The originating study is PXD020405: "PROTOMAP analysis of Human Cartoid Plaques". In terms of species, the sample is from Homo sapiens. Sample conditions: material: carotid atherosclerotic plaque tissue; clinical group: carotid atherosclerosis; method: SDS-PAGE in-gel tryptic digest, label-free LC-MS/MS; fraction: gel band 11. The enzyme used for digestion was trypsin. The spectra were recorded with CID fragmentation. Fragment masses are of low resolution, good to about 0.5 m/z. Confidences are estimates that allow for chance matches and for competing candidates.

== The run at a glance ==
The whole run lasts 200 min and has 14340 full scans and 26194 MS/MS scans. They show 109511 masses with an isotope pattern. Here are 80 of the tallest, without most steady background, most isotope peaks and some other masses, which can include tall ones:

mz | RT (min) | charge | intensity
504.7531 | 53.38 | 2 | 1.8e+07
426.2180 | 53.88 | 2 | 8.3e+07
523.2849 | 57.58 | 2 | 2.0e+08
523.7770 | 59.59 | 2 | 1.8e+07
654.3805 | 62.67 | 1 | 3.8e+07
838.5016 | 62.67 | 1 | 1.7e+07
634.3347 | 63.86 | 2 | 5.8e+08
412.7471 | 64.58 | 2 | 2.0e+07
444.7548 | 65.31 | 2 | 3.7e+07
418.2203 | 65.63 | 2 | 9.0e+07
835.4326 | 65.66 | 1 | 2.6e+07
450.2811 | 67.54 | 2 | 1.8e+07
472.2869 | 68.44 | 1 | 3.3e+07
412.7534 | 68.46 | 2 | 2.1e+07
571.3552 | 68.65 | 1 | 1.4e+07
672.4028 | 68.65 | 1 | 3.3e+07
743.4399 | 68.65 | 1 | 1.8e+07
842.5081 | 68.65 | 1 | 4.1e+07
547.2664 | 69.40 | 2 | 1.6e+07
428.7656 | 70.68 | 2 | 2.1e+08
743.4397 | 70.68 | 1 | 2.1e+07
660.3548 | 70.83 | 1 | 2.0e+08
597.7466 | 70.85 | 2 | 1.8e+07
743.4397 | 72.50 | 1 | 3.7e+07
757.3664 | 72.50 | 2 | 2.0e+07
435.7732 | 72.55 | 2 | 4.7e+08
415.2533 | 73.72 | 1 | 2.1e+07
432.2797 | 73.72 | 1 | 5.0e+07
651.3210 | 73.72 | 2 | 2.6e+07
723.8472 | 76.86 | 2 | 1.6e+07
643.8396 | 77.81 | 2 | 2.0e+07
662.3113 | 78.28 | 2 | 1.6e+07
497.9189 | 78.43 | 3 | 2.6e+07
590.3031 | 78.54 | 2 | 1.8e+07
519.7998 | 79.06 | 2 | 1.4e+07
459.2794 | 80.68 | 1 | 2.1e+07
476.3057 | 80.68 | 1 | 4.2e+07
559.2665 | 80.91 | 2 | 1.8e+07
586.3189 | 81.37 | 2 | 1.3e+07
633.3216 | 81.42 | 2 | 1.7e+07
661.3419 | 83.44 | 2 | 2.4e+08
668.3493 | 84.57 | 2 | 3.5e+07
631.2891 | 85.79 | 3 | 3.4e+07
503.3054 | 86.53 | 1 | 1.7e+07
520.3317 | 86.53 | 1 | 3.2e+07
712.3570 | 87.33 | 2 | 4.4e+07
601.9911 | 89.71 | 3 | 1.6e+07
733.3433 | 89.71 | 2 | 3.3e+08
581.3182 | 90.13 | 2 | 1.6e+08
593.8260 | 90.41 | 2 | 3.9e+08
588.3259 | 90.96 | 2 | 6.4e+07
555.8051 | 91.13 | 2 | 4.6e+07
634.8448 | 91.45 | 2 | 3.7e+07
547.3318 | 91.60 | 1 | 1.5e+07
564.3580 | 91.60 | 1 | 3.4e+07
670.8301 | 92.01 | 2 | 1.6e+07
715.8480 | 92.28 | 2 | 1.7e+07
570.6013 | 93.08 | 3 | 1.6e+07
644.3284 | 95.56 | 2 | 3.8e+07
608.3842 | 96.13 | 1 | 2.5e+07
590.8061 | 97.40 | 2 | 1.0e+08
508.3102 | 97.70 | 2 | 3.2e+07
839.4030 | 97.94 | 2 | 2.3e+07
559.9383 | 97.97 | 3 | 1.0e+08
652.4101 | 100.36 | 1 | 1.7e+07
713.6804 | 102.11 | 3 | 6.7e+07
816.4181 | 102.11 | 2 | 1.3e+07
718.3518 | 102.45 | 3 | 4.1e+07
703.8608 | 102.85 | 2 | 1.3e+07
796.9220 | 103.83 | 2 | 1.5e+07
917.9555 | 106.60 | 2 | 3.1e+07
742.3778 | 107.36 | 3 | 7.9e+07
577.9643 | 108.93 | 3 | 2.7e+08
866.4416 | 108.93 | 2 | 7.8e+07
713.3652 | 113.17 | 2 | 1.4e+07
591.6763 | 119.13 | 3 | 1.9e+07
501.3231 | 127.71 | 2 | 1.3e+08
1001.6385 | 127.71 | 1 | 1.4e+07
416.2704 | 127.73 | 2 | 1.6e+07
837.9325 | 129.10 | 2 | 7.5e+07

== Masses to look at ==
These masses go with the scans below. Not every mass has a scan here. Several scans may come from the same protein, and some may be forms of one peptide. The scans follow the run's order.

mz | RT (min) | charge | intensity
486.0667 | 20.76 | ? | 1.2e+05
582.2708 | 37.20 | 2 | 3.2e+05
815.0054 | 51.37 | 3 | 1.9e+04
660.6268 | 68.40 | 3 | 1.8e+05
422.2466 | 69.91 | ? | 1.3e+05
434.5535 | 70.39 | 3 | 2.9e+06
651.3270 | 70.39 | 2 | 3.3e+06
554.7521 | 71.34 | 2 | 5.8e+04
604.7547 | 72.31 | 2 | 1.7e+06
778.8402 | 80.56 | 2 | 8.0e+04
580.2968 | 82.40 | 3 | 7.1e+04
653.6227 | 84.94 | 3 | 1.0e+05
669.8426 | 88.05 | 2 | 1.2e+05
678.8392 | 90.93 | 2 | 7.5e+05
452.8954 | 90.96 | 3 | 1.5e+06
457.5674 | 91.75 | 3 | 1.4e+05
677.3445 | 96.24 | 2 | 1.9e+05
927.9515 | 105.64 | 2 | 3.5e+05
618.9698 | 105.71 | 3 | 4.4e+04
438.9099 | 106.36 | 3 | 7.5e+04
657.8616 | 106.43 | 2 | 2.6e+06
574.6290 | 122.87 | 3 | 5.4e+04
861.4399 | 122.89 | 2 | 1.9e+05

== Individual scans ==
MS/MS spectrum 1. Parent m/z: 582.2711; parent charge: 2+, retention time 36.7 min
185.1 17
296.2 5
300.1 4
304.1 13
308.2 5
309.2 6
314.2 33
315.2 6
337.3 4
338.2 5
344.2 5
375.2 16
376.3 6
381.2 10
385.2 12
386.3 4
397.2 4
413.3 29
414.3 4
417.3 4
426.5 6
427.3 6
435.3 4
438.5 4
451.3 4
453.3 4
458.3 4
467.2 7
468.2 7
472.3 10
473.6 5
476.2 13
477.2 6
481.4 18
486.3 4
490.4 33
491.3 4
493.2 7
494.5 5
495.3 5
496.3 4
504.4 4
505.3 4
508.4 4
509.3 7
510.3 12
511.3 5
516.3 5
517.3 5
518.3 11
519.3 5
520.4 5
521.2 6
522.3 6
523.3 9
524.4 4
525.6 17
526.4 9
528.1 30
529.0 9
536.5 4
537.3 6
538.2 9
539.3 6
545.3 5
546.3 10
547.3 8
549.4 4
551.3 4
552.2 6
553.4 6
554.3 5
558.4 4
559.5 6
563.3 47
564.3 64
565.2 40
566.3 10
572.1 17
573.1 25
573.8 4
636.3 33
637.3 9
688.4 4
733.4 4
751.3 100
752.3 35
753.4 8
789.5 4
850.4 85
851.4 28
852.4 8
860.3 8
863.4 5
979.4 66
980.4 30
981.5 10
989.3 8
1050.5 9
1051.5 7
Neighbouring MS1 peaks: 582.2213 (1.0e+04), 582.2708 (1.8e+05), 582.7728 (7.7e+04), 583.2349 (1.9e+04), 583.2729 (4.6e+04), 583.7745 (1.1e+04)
Candidate: IAEVDC[Carbamidomethyl]TAER - high, 99%
Peak annotations:
mz,ion
304.1,y2
375.2,y3
476.2,y4
636.3,y5
751.3,y6
850.4,y7
979.4,y8
490.4,y8++
1050.5,y9
185.1,b2
314.2,b3
413.3,b4
688.4,b6
860.3,b8
989.3,b9
458.3,y4-H2O
733.4,y6-H2O
481.4,y8-H2O++
296.2,b3-H2O
510.3,b5-H2O
385.2,a4
573.1,precursor-H2O++
414.3,b4 M+1
477.2,y4 M+1
511.3,b5-H2O M+1
637.3,y5 M+1
752.3,y6 M+1
851.4,y7 M+1
980.4,y8 M+1
1051.5,y9 M+1

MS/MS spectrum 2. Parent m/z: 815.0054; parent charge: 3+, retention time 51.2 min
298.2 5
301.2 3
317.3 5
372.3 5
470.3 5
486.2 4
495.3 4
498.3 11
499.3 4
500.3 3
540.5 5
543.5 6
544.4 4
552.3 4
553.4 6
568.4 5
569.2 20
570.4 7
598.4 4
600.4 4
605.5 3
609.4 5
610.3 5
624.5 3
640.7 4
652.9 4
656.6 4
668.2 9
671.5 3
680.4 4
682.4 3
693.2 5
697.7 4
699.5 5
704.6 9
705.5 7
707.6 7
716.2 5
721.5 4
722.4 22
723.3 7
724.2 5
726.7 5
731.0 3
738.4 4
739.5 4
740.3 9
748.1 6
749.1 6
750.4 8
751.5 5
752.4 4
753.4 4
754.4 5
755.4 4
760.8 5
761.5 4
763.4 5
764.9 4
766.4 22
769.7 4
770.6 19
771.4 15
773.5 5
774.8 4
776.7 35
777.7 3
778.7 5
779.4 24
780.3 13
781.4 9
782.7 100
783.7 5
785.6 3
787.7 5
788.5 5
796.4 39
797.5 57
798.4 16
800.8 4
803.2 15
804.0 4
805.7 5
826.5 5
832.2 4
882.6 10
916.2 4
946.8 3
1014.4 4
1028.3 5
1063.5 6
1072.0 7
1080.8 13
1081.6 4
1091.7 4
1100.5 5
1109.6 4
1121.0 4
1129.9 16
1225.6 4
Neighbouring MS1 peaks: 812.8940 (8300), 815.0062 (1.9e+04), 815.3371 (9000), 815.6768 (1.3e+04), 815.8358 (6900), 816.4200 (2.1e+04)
Candidate: no peptide assigned

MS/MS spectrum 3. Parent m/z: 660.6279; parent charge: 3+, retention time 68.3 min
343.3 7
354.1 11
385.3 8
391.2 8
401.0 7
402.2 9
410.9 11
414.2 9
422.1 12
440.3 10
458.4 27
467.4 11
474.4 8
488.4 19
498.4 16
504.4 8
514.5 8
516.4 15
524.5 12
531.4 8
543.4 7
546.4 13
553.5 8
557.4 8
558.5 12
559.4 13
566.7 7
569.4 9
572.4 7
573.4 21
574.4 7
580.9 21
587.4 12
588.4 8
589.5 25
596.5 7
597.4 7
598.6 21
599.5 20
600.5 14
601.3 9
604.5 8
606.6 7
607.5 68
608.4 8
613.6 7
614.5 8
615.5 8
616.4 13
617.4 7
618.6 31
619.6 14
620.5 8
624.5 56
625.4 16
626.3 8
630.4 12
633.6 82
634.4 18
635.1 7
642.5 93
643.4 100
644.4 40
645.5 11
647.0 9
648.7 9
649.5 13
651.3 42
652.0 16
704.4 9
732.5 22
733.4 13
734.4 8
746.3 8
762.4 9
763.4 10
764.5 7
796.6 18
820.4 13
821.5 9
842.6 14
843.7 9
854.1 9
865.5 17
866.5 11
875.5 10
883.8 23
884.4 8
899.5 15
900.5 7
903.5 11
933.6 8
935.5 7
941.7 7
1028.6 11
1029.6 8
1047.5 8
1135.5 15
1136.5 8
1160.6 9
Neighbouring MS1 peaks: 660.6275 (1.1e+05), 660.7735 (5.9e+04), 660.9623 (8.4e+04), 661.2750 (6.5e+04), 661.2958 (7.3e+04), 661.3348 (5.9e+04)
Candidate: VDC[Propionamide]TQHYELC[Carbamidomethyl]SGNQVR - fairly high, 85%
Peak annotations:
mz,ion
402.2,y3
516.4,y4
573.4,y5
820.4,y7
933.6,y8
467.4,y8++
613.6,y10++
796.6,y13++
1047.5,b8
524.5,b8++
1160.6,b9
580.9,b9++
704.4,b11++
854.1,b14++
903.5,b15++
574.4,y5 M+1
821.5,y7 M+1

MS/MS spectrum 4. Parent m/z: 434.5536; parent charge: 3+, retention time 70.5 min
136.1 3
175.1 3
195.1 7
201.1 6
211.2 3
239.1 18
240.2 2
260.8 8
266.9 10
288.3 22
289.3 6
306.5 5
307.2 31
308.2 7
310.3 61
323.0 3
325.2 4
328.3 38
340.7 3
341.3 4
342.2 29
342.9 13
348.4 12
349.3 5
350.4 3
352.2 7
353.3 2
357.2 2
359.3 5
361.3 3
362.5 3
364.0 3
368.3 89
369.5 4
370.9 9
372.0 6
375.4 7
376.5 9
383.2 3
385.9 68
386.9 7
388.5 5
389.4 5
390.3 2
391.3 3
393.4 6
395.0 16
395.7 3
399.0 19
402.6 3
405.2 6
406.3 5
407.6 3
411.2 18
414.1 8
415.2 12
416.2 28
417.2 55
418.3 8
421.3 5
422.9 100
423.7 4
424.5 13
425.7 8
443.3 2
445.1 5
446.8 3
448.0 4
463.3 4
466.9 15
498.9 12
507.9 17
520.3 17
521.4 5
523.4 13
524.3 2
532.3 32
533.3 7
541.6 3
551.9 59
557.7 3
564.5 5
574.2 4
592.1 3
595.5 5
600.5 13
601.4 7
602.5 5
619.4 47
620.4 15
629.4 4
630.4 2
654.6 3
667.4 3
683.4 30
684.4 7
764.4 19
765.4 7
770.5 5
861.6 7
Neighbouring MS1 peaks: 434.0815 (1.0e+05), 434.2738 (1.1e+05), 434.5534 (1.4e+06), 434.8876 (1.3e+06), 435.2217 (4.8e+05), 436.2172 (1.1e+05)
Candidate: THLAPYSDELR - high, 99%
Peak annotations:
mz,ion
175.1,y1
288.3,y2
417.2,y3
532.3,y4
266.9,y4++
619.4,y5
310.3,y5++
239.1,b2
352.2,b3
520.3,b5
260.8,b5++
683.4,b6
342.2,b6++
770.5,b7
385.9,b7++
507.9,b9++
764.4,y6-H2O
466.9,y8-H2O++
523.4,y9-H2O++
498.9,b9-H2O++
211.2,a2
136.1,Y immonium
353.3,b3 M+1
418.3,y3 M+1
521.4,b5 M+1
533.3,y4 M+1
620.4,y5 M+1
684.4,b6 M+1
765.4,y6-H2O M+1

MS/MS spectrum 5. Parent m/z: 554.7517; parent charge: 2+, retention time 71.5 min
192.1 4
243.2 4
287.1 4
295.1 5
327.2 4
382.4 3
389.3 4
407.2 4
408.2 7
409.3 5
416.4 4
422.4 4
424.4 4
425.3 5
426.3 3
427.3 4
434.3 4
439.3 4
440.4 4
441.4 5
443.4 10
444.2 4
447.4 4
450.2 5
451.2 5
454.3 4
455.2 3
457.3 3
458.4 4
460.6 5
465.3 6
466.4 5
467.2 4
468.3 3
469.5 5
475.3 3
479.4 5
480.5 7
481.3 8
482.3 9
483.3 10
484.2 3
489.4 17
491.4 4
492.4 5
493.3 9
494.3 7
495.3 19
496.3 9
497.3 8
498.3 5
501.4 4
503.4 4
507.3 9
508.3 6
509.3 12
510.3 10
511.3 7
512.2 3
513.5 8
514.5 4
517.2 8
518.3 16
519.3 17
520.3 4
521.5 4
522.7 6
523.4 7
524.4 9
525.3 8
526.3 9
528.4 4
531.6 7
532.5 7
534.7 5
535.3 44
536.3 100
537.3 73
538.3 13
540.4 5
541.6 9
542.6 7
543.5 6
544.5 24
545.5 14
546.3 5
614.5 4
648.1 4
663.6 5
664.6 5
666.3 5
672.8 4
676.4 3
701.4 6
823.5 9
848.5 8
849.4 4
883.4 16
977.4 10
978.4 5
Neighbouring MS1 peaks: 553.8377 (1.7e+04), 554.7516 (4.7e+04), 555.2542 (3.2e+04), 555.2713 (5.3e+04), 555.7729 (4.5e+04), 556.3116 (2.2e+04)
Candidate: KWQEEM[Oxidation]EL - fairly high, 95%
Peak annotations:
mz,ion
408.2,y3
537.3,y4
666.3,y5
443.4,b3
701.4,b5
848.5,b6
977.4,b7
489.4,b7++
243.2,y2-H2O
519.3,y4-H2O
425.3,b3-H2O
444.2,b3 M+1
520.3,y4-H2O M+1
538.3,y4 M+1
849.4,b6 M+1
978.4,b7 M+1

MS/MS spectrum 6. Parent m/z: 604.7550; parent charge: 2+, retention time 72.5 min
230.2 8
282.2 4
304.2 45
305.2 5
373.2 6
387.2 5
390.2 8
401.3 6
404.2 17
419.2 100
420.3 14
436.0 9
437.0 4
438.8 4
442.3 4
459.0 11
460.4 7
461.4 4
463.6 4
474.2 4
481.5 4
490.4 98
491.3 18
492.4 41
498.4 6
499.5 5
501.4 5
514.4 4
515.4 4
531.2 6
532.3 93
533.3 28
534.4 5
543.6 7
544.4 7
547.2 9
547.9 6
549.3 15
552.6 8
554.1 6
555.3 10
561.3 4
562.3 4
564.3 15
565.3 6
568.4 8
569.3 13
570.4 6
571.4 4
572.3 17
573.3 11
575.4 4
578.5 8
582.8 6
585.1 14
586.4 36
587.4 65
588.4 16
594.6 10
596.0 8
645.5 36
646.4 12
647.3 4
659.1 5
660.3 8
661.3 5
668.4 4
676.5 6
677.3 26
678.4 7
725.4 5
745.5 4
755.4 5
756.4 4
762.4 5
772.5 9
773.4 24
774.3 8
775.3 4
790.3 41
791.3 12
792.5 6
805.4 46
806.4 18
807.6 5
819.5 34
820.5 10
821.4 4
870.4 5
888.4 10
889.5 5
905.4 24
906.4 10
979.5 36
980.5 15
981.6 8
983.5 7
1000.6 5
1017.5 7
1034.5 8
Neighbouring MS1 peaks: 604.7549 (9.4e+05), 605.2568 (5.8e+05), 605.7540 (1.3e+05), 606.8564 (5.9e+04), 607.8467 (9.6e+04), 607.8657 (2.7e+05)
Candidate: DNC[Propionamide]C[Carbamidomethyl]ILDER - fairly high, 90%
Peak annotations:
mz,ion
304.2,y2
419.2,y3
532.3,y4
645.5,y5
805.4,y6
979.5,y7
490.4,y7++
230.2,b2
404.2,b3
564.3,b4
677.3,b5
790.3,b6
905.4,b7
1034.5,b8
401.3,y3-H2O
387.2,b3-NH3
660.3,b5-NH3
773.4,b6-NH3
888.4,b7-NH3
762.4,a6
547.2,b4-NH3 or y8++
596.0,precursor-H2O++
420.3,y3 M+1
533.3,y4 M+1
565.3,b4 M+1
646.4,y5 M+1
678.4,b5 M+1
774.3,b6-NH3 M+1
791.3,b6 M+1
806.4,y6 M+1
889.5,b7-NH3 M+1
906.4,b7 M+1
980.5,y7 M+1

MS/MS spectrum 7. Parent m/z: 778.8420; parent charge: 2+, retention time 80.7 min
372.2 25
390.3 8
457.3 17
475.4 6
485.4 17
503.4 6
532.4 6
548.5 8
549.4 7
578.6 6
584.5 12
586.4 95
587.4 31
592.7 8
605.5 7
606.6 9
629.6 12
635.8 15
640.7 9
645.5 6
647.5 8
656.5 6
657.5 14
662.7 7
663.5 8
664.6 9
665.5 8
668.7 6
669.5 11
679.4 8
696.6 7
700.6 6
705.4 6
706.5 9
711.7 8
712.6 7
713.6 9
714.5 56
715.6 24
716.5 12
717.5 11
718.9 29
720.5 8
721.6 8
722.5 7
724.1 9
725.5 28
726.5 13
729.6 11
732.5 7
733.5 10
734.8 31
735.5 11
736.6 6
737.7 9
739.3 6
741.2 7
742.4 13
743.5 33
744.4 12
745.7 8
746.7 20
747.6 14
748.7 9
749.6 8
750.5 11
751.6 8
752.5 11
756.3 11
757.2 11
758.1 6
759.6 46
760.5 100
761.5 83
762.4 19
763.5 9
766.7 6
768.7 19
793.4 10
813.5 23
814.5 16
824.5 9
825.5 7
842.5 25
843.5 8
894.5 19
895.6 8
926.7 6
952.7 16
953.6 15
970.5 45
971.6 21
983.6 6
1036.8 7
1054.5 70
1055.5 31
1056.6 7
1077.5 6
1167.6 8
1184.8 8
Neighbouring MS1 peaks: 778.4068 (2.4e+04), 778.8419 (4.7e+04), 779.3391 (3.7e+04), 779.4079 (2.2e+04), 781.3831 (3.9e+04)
Candidate: EM[Oxidation]LIC[Carbamidomethyl]TNM[Oxidation]EDLR - fairly high, 90%
Peak annotations:
mz,ion
532.4,y4
679.4,y5
793.4,y6
894.5,y7
1054.5,y8
1167.6,y9
584.5,y9++
714.5,y11++
390.3,b3
503.4,b4
372.2,b3-H2O
485.4,b4-H2O
475.4,a4
895.6,y7 M+1
1055.5,y8 M+1

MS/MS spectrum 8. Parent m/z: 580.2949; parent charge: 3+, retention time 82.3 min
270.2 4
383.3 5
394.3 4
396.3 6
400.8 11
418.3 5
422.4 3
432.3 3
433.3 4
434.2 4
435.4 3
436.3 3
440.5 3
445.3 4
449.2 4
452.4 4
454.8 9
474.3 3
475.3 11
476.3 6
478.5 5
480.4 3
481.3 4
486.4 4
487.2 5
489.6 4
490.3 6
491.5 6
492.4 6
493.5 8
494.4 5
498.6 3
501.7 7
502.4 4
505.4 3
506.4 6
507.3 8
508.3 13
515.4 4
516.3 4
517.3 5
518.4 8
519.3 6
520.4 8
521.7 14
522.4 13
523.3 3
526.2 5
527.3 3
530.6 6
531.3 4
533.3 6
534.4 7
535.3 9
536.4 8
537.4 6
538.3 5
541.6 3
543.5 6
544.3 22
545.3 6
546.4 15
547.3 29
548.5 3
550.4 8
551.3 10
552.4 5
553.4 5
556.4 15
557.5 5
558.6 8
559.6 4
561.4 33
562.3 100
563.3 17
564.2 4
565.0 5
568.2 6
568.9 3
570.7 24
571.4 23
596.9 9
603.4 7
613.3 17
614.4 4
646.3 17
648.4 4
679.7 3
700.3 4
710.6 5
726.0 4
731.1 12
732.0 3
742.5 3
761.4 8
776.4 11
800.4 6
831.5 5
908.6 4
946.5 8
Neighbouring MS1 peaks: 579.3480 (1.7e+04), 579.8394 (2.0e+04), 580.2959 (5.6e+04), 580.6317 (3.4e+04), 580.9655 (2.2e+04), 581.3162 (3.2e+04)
Candidate: KGVSYLLM[Oxidation]GQVEENR - fairly high, 95%
Peak annotations:
mz,ion
418.3,y3
646.3,y5
831.5,y7
546.4,y9++
535.3,b5
648.4,b6
761.4,b7
908.6,b8
454.8,b8++
596.9,b11++
547.3,y4 or b10++

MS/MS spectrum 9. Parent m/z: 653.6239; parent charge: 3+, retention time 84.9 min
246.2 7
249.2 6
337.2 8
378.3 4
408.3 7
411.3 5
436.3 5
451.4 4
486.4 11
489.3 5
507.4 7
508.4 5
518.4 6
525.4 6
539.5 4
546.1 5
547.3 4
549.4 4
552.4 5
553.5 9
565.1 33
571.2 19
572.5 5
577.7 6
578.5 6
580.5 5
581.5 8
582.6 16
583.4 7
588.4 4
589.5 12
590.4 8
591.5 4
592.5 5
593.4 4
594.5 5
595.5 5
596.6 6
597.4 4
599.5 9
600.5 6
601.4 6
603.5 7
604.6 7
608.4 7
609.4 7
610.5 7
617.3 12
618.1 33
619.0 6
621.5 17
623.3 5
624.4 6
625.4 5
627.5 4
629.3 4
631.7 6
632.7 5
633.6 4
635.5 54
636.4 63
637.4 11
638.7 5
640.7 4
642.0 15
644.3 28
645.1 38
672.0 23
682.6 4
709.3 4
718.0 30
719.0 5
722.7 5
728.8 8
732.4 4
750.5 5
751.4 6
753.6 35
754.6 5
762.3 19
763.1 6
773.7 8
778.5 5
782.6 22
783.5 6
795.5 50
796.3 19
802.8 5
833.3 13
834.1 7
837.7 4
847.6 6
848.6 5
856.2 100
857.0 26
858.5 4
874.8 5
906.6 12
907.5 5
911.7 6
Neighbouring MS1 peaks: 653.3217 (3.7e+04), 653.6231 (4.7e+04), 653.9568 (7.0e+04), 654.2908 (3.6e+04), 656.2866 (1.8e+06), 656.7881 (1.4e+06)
Candidate: not identified

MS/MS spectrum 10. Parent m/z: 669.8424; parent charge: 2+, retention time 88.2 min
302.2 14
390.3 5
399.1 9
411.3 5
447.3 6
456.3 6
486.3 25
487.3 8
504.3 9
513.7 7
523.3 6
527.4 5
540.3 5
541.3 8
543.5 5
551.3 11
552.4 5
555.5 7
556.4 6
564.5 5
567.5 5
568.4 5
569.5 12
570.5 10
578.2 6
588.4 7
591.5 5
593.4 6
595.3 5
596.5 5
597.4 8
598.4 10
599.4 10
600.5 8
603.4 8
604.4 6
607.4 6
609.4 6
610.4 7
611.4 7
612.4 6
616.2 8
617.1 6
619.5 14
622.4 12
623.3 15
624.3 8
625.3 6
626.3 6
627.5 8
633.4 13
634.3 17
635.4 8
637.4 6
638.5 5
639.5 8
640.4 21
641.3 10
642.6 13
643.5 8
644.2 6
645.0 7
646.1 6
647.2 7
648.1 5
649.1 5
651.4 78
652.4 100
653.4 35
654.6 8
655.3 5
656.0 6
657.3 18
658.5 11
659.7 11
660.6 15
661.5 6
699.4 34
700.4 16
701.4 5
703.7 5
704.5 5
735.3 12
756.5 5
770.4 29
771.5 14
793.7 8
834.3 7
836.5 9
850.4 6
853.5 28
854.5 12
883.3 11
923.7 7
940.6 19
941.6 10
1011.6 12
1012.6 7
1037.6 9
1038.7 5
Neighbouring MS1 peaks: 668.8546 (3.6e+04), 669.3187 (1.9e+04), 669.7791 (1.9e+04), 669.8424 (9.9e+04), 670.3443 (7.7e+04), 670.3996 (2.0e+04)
Candidate: TPEAGLAGRPSPW - high, 99%
Peak annotations:
mz,ion
302.2,y2
486.3,y4
699.4,y6
770.4,y7
940.6,y9
1011.6,y10
619.5,y12++
456.3,b5
569.5,b6
640.4,b7
853.5,b9
1037.6,b11
551.3,b6-H2O
622.4,b7-H2O
836.5,b9-NH3
487.3,y4 M+1
552.4,b6-H2O M+1
641.3,b7 M+1
700.4,y6 M+1
771.5,y7 M+1
854.5,b9 M+1
941.6,y9 M+1
1012.6,y10 M+1
1038.7,b11 M+1

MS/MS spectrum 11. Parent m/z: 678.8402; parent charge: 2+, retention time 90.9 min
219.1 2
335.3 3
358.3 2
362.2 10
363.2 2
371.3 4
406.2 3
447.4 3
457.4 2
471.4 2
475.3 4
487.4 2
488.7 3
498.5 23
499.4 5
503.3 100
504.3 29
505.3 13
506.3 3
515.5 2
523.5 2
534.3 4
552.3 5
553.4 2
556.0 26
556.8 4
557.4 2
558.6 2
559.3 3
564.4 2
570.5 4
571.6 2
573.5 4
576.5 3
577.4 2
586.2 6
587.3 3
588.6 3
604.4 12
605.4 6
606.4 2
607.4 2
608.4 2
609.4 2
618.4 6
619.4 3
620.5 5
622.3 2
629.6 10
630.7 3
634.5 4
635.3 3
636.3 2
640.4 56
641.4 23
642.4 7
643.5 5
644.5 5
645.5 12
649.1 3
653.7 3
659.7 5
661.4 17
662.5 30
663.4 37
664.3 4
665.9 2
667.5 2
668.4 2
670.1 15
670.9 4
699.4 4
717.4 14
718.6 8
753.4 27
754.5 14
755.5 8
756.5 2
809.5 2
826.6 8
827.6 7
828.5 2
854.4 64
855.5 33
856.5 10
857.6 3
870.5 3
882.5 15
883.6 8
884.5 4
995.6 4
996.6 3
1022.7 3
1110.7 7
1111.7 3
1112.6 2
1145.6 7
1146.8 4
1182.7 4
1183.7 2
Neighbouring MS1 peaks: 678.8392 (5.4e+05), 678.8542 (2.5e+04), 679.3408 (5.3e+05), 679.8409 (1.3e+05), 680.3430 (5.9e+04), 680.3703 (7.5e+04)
Candidate: VFDLELHPAC[Carbamidomethyl]R - high, 99%
Peak annotations:
mz,ion
335.3,y2
406.2,y3
503.3,y4
640.4,y5
753.4,y6
882.5,y7
995.6,y8
498.5,y8++
1110.7,y9
556.0,y9++
629.6,y10++
362.2,b3
475.3,b4
604.4,b5
717.4,b6
854.4,b7
1022.7,b9
1182.7,b10
699.4,b6-H2O
219.1,a2
447.4,a4
670.1,precursor-H2O++
363.2,b3 M+1
504.3,y4 M+1
605.4,b5 M+1
641.4,y5 M+1
718.6,b6 M+1
754.5,y6 M+1
855.5,b7 M+1
883.6,y7 M+1
1111.7,y9 M+1
1183.7,b10 M+1

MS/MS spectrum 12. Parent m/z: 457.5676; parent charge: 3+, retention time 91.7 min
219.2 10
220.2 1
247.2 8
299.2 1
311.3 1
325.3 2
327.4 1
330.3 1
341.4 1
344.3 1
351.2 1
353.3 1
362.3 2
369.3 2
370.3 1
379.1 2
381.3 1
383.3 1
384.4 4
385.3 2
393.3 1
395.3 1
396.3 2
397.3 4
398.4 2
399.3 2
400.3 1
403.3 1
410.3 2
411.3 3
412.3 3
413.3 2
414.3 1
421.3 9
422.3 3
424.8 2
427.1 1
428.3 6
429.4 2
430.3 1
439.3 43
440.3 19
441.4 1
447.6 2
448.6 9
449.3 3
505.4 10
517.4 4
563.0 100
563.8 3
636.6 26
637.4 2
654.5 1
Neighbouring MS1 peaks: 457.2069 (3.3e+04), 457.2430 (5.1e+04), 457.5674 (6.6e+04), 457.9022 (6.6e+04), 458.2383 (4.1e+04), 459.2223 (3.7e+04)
Relative to scan 11, this peptide measures about 14.02 Da heavier. The peaks in common include that scan's b3. Shifted by that mass, divided by the ion's charge: that scan's y4 to 517.4, y8++ to 505.4, y9++ to 563.0, y10++ to 636.6.
Candidate: VFDLELHPAC[Propionamide]R - medium, 70%
Peak annotations:
mz,ion
517.4,y4
384.4,y6++
448.6,y7++
505.4,y8++
563.0,y9++
636.6,y10++
247.2,b2
362.3,b3
219.2,a2 or y5+++

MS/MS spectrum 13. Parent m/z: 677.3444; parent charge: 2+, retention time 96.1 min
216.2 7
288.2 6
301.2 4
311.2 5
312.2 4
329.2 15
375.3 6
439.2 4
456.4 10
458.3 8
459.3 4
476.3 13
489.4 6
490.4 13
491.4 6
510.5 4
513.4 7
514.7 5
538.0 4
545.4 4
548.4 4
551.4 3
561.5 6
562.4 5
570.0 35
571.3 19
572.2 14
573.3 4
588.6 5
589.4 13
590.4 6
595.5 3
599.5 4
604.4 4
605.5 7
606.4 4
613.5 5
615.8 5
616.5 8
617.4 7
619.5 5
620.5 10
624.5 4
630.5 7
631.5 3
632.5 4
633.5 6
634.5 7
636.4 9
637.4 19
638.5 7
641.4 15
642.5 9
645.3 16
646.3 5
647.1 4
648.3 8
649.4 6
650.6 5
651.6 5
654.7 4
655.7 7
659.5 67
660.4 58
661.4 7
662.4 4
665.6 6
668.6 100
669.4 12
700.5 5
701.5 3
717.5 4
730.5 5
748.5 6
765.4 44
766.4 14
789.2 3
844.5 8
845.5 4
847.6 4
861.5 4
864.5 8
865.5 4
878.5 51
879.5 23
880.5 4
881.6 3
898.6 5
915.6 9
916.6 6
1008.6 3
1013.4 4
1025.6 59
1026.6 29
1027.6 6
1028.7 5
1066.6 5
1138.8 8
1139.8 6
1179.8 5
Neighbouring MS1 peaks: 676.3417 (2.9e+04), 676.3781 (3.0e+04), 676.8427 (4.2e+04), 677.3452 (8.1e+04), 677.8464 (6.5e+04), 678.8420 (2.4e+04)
Candidate: LVNEMYQTSLR - high, 99%
Peak annotations:
mz,ion
288.2,y2
375.3,y3
476.3,y4
604.4,y5
898.6,y7
571.3,y9++
456.4,b4
878.5,b7
1066.6,b9
458.3,y4-H2O
439.2,b4-NH3
861.5,b7-NH3
668.6,precursor-H2O++
879.5,b7 M+1

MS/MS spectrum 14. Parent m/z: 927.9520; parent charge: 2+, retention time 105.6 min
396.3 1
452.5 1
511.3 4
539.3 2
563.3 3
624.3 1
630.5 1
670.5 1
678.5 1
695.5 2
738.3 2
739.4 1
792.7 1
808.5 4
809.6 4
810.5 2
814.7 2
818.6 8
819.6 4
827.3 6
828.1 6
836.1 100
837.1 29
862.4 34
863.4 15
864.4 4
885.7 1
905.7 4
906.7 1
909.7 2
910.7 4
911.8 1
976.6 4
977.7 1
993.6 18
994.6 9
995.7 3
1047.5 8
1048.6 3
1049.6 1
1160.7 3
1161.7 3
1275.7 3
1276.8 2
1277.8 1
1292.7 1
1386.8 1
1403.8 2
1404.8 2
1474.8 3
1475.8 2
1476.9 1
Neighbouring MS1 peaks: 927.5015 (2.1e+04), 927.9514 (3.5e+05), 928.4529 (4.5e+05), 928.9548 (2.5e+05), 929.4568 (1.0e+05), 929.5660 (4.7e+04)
Candidate: AIPVAQDLNAPSDWDSR - high, 99%
Peak annotations:
mz,ion
862.4,y7
1047.5,y9
1474.8,y13
836.1,y15++
695.5,b7
808.5,b8
993.6,b10
1292.7,b13
905.7,b9-NH3
976.6,b10-NH3
863.4,y7 M+1
906.7,b9-NH3 M+1
977.7,b10-NH3 M+1
994.6,b10 M+1
1048.6,y9 M+1
1475.8,y13 M+1

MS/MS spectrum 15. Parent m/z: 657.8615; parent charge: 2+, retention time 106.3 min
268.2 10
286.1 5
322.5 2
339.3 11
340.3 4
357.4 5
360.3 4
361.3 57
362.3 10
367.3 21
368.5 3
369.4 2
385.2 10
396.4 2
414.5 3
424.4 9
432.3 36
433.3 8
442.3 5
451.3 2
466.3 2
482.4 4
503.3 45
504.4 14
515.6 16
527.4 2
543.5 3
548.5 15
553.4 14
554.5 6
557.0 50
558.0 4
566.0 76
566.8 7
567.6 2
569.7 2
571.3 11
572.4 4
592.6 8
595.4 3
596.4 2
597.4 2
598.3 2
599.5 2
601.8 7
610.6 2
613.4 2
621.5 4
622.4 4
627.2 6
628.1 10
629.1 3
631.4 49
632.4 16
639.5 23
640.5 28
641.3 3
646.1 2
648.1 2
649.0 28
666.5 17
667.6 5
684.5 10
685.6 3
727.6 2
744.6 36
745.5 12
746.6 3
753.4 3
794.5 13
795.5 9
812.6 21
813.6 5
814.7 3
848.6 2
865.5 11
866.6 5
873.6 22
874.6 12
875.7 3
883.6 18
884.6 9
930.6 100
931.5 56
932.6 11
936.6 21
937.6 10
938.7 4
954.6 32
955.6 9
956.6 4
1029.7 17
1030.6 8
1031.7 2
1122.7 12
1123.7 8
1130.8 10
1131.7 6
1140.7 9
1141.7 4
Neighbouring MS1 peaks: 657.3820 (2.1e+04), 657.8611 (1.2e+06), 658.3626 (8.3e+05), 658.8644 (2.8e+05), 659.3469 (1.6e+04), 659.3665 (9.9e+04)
Candidate: LATVGELQAAWR - high, 99%
Peak annotations:
mz,ion
361.3,y2
432.3,y3
503.3,y4
631.4,y5
744.6,y6
873.6,y7
930.6,y8
1029.7,y9
515.6,y9++
1130.8,y10
566.0,y10++
442.3,b5
571.3,b6
684.5,b7
812.6,b8
883.6,b9
954.6,b10
1140.7,b11
613.4,y5-H2O
557.0,y10-H2O++
268.2,b3-H2O
367.3,b4-H2O
424.4,b5-H2O
553.4,b6-H2O
666.5,b7-H2O
794.5,b8-H2O
865.5,b9-H2O
936.6,b10-H2O
1122.7,b11-H2O
543.5,a6
649.0,precursor-H2O++
362.3,y2 M+1
368.5,b4-H2O M+1
433.3,y3 M+1
504.4,y4 M+1
554.5,b6-H2O M+1
572.4,b6 M+1
632.4,y5 M+1
667.6,b7-H2O M+1
685.6,b7 M+1
745.5,y6 M+1
813.6,b8 M+1
874.6,y7 M+1
884.6,b9 M+1
931.5,y8 M+1
955.6,b10 M+1
1030.6,y9 M+1
1131.7,y10 M+1
1141.7,b11 M+1

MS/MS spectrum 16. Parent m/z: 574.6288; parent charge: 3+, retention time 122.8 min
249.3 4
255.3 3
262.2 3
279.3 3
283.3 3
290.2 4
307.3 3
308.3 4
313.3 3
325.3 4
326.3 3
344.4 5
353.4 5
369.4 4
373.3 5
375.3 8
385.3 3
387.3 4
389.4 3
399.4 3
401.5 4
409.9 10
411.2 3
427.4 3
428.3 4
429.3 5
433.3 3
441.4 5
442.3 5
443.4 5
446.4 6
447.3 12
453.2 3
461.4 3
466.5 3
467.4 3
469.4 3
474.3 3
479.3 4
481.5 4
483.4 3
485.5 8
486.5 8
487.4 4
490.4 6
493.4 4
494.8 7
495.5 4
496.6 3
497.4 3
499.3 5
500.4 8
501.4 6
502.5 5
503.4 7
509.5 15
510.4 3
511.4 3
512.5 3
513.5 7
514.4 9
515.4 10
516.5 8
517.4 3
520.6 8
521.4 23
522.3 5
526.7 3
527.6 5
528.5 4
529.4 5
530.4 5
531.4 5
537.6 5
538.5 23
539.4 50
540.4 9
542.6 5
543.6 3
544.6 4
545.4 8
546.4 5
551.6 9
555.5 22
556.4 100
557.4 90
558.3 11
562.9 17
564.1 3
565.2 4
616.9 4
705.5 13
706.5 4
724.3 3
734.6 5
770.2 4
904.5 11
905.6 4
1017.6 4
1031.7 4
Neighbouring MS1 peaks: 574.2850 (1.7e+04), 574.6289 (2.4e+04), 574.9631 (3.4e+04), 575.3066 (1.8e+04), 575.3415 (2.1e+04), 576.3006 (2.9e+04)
Candidate: GSLDTM[Oxidation]LGLLQSDLSR - fairly high, 90%
Peak annotations:
mz,ion
262.2,y2
375.3,y3
490.4,y4
705.5,y6
409.9,y7++
551.6,y10++
373.3,b4
474.3,b5
734.6,b7
904.5,b9
1017.6,b10
509.5,b10++
706.5,y6 M+1
905.6,b9 M+1

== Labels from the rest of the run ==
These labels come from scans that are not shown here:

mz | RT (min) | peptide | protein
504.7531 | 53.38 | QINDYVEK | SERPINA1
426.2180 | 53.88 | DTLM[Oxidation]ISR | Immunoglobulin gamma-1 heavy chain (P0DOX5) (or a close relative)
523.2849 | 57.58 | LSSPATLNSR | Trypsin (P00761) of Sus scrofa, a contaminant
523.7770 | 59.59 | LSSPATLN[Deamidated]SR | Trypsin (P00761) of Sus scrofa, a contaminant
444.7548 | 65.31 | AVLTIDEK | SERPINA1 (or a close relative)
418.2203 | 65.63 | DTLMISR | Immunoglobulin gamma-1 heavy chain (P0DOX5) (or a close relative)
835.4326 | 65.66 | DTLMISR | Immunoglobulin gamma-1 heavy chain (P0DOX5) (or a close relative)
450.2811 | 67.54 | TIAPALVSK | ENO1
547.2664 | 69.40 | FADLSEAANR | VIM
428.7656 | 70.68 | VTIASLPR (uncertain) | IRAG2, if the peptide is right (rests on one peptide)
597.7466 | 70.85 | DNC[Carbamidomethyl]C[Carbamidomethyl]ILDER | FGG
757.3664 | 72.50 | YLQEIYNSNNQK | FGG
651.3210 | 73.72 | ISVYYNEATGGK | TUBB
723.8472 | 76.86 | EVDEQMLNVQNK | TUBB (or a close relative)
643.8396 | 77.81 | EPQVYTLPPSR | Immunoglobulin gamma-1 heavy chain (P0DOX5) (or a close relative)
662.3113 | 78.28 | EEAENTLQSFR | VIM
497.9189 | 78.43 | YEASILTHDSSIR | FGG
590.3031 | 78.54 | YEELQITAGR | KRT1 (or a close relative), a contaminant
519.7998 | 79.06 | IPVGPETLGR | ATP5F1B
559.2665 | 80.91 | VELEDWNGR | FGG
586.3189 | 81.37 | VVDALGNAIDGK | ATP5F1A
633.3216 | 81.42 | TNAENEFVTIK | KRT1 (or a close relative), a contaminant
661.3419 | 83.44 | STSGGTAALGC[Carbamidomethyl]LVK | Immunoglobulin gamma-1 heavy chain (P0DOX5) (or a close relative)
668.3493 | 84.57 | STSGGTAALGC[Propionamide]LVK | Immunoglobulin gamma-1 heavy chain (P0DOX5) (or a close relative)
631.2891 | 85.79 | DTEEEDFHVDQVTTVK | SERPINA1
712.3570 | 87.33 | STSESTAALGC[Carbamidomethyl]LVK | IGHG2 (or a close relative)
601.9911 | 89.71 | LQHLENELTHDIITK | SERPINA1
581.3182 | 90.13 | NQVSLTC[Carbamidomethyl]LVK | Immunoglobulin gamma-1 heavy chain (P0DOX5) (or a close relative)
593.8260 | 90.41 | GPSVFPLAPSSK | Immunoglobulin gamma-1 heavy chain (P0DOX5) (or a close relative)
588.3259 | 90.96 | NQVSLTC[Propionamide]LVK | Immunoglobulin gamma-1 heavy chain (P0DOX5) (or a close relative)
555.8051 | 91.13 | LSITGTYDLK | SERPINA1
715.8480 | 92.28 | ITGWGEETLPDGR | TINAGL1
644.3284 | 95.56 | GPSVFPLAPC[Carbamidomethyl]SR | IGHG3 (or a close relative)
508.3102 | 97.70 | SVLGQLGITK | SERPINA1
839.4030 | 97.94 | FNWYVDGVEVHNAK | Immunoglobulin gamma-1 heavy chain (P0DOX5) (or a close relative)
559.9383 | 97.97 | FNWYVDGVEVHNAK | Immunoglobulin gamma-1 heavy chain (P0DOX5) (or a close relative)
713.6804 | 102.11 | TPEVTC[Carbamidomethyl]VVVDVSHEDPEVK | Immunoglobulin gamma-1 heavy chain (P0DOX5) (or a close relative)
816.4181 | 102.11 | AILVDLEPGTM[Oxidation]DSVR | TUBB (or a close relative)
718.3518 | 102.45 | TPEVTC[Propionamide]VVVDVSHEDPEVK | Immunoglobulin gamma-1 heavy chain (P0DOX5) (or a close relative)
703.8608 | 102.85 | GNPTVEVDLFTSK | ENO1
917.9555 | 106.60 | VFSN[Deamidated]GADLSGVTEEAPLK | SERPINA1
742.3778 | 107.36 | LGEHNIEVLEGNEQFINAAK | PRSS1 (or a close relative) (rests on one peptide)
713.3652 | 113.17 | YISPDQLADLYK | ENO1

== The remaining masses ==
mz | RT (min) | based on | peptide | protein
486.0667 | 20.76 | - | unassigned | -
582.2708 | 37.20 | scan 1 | IAEVDC[Carbamidomethyl]TAER | TXNDC5
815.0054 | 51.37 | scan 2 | unassigned | -
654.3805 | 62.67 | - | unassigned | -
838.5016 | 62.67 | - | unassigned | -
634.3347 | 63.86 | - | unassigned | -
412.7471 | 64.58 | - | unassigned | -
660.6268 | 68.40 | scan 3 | VDC[Propionamide]TQHYELC[Carbamidomethyl]SGNQVR | TXNDC5
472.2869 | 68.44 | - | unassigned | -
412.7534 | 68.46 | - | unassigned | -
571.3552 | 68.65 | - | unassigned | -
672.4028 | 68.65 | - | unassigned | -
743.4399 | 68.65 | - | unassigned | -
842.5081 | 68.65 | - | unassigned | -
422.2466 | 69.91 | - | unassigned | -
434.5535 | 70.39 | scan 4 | THLAPYSDELR | APOA1
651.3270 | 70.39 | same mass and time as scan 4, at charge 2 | THLAPYSDELR | APOA1
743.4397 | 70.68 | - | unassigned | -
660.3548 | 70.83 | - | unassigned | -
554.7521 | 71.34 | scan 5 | KWQEEM[Oxidation]EL | APOA1
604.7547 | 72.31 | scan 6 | DNC[Propionamide]C[Carbamidomethyl]ILDER | FGG
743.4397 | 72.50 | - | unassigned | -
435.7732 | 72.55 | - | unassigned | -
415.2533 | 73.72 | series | probably an ethoxylated polymer, one of a series 44.026 Da apart in neutral mass | -
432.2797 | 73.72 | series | probably an ethoxylated polymer, one of a series 44.026 Da apart in neutral mass | -
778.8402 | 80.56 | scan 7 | EM[Oxidation]LIC[Carbamidomethyl]TNM[Oxidation]EDLR | SEPTIN10
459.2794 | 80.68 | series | probably an ethoxylated polymer, one of a series 44.026 Da apart in neutral mass | -
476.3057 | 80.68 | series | probably an ethoxylated polymer, one of a series 44.026 Da apart in neutral mass | -
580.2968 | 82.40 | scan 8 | KGVSYLLM[Oxidation]GQVEENR | PCOLCE
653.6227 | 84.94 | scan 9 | unassigned | -
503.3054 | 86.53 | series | probably an ethoxylated polymer, one of a series 44.026 Da apart in neutral mass | -
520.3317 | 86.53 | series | probably an ethoxylated polymer, one of a series 44.026 Da apart in neutral mass | -
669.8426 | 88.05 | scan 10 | TPEAGLAGRPSPW | FBLIM1
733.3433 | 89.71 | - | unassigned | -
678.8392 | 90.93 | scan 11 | VFDLELHPAC[Carbamidomethyl]R | PCOLCE
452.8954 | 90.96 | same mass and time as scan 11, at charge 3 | VFDLELHPAC[Carbamidomethyl]R | PCOLCE
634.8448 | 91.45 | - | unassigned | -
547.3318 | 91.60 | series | probably an ethoxylated polymer, one of a series 44.026 Da apart in neutral mass | -
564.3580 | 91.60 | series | probably an ethoxylated polymer, one of a series 44.026 Da apart in neutral mass | -
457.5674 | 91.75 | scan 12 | VFDLELHPAC[Propionamide]R (uncertain) | PCOLCE, if the peptide is right
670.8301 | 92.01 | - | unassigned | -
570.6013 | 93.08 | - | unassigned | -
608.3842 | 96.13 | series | probably an ethoxylated polymer, one of a series 44.026 Da apart in neutral mass | -
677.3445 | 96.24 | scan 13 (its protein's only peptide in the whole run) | LVNEMYQTSLR | DNAH5 (rests on one peptide)
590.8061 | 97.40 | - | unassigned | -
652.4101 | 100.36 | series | probably an ethoxylated polymer, one of a series 44.026 Da apart in neutral mass | -
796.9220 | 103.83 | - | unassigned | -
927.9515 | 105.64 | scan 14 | AIPVAQDLNAPSDWDSR | SPP1
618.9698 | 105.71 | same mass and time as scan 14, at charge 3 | AIPVAQDLNAPSDWDSR | SPP1
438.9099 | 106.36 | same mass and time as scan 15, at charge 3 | LATVGELQAAWR | VCAN
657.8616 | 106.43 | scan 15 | LATVGELQAAWR | VCAN
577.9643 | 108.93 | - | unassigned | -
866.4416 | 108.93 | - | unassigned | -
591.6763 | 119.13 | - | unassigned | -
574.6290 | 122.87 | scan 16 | GSLDTM[Oxidation]LGLLQSDLSR | TGFB1I1
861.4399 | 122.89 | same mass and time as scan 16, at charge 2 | GSLDTM[Oxidation]LGLLQSDLSR | TGFB1I1
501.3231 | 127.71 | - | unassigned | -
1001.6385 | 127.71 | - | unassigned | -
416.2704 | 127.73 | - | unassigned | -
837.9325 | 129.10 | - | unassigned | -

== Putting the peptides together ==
- Scans 1 and 3: 2 peptides of Thioredoxin domain-containing protein 5 (TXNDC5, Q8NBS9). These scans cover residues 245-260 and 376-385 of its 432 residues.
- Scans 4 and 5: 2 peptides of Apolipoprotein A-I (APOA1, P02647). These scans cover residues 131-138 and 185-195 of its 267 residues.
- Scans 8 and 11: 2 peptides of Procollagen C-endopeptidase enhancer 1 (PCOLCE, Q15113). These scans cover residues 81-91 and 394-408 of its 449 residues. Scan 12 may belong here too.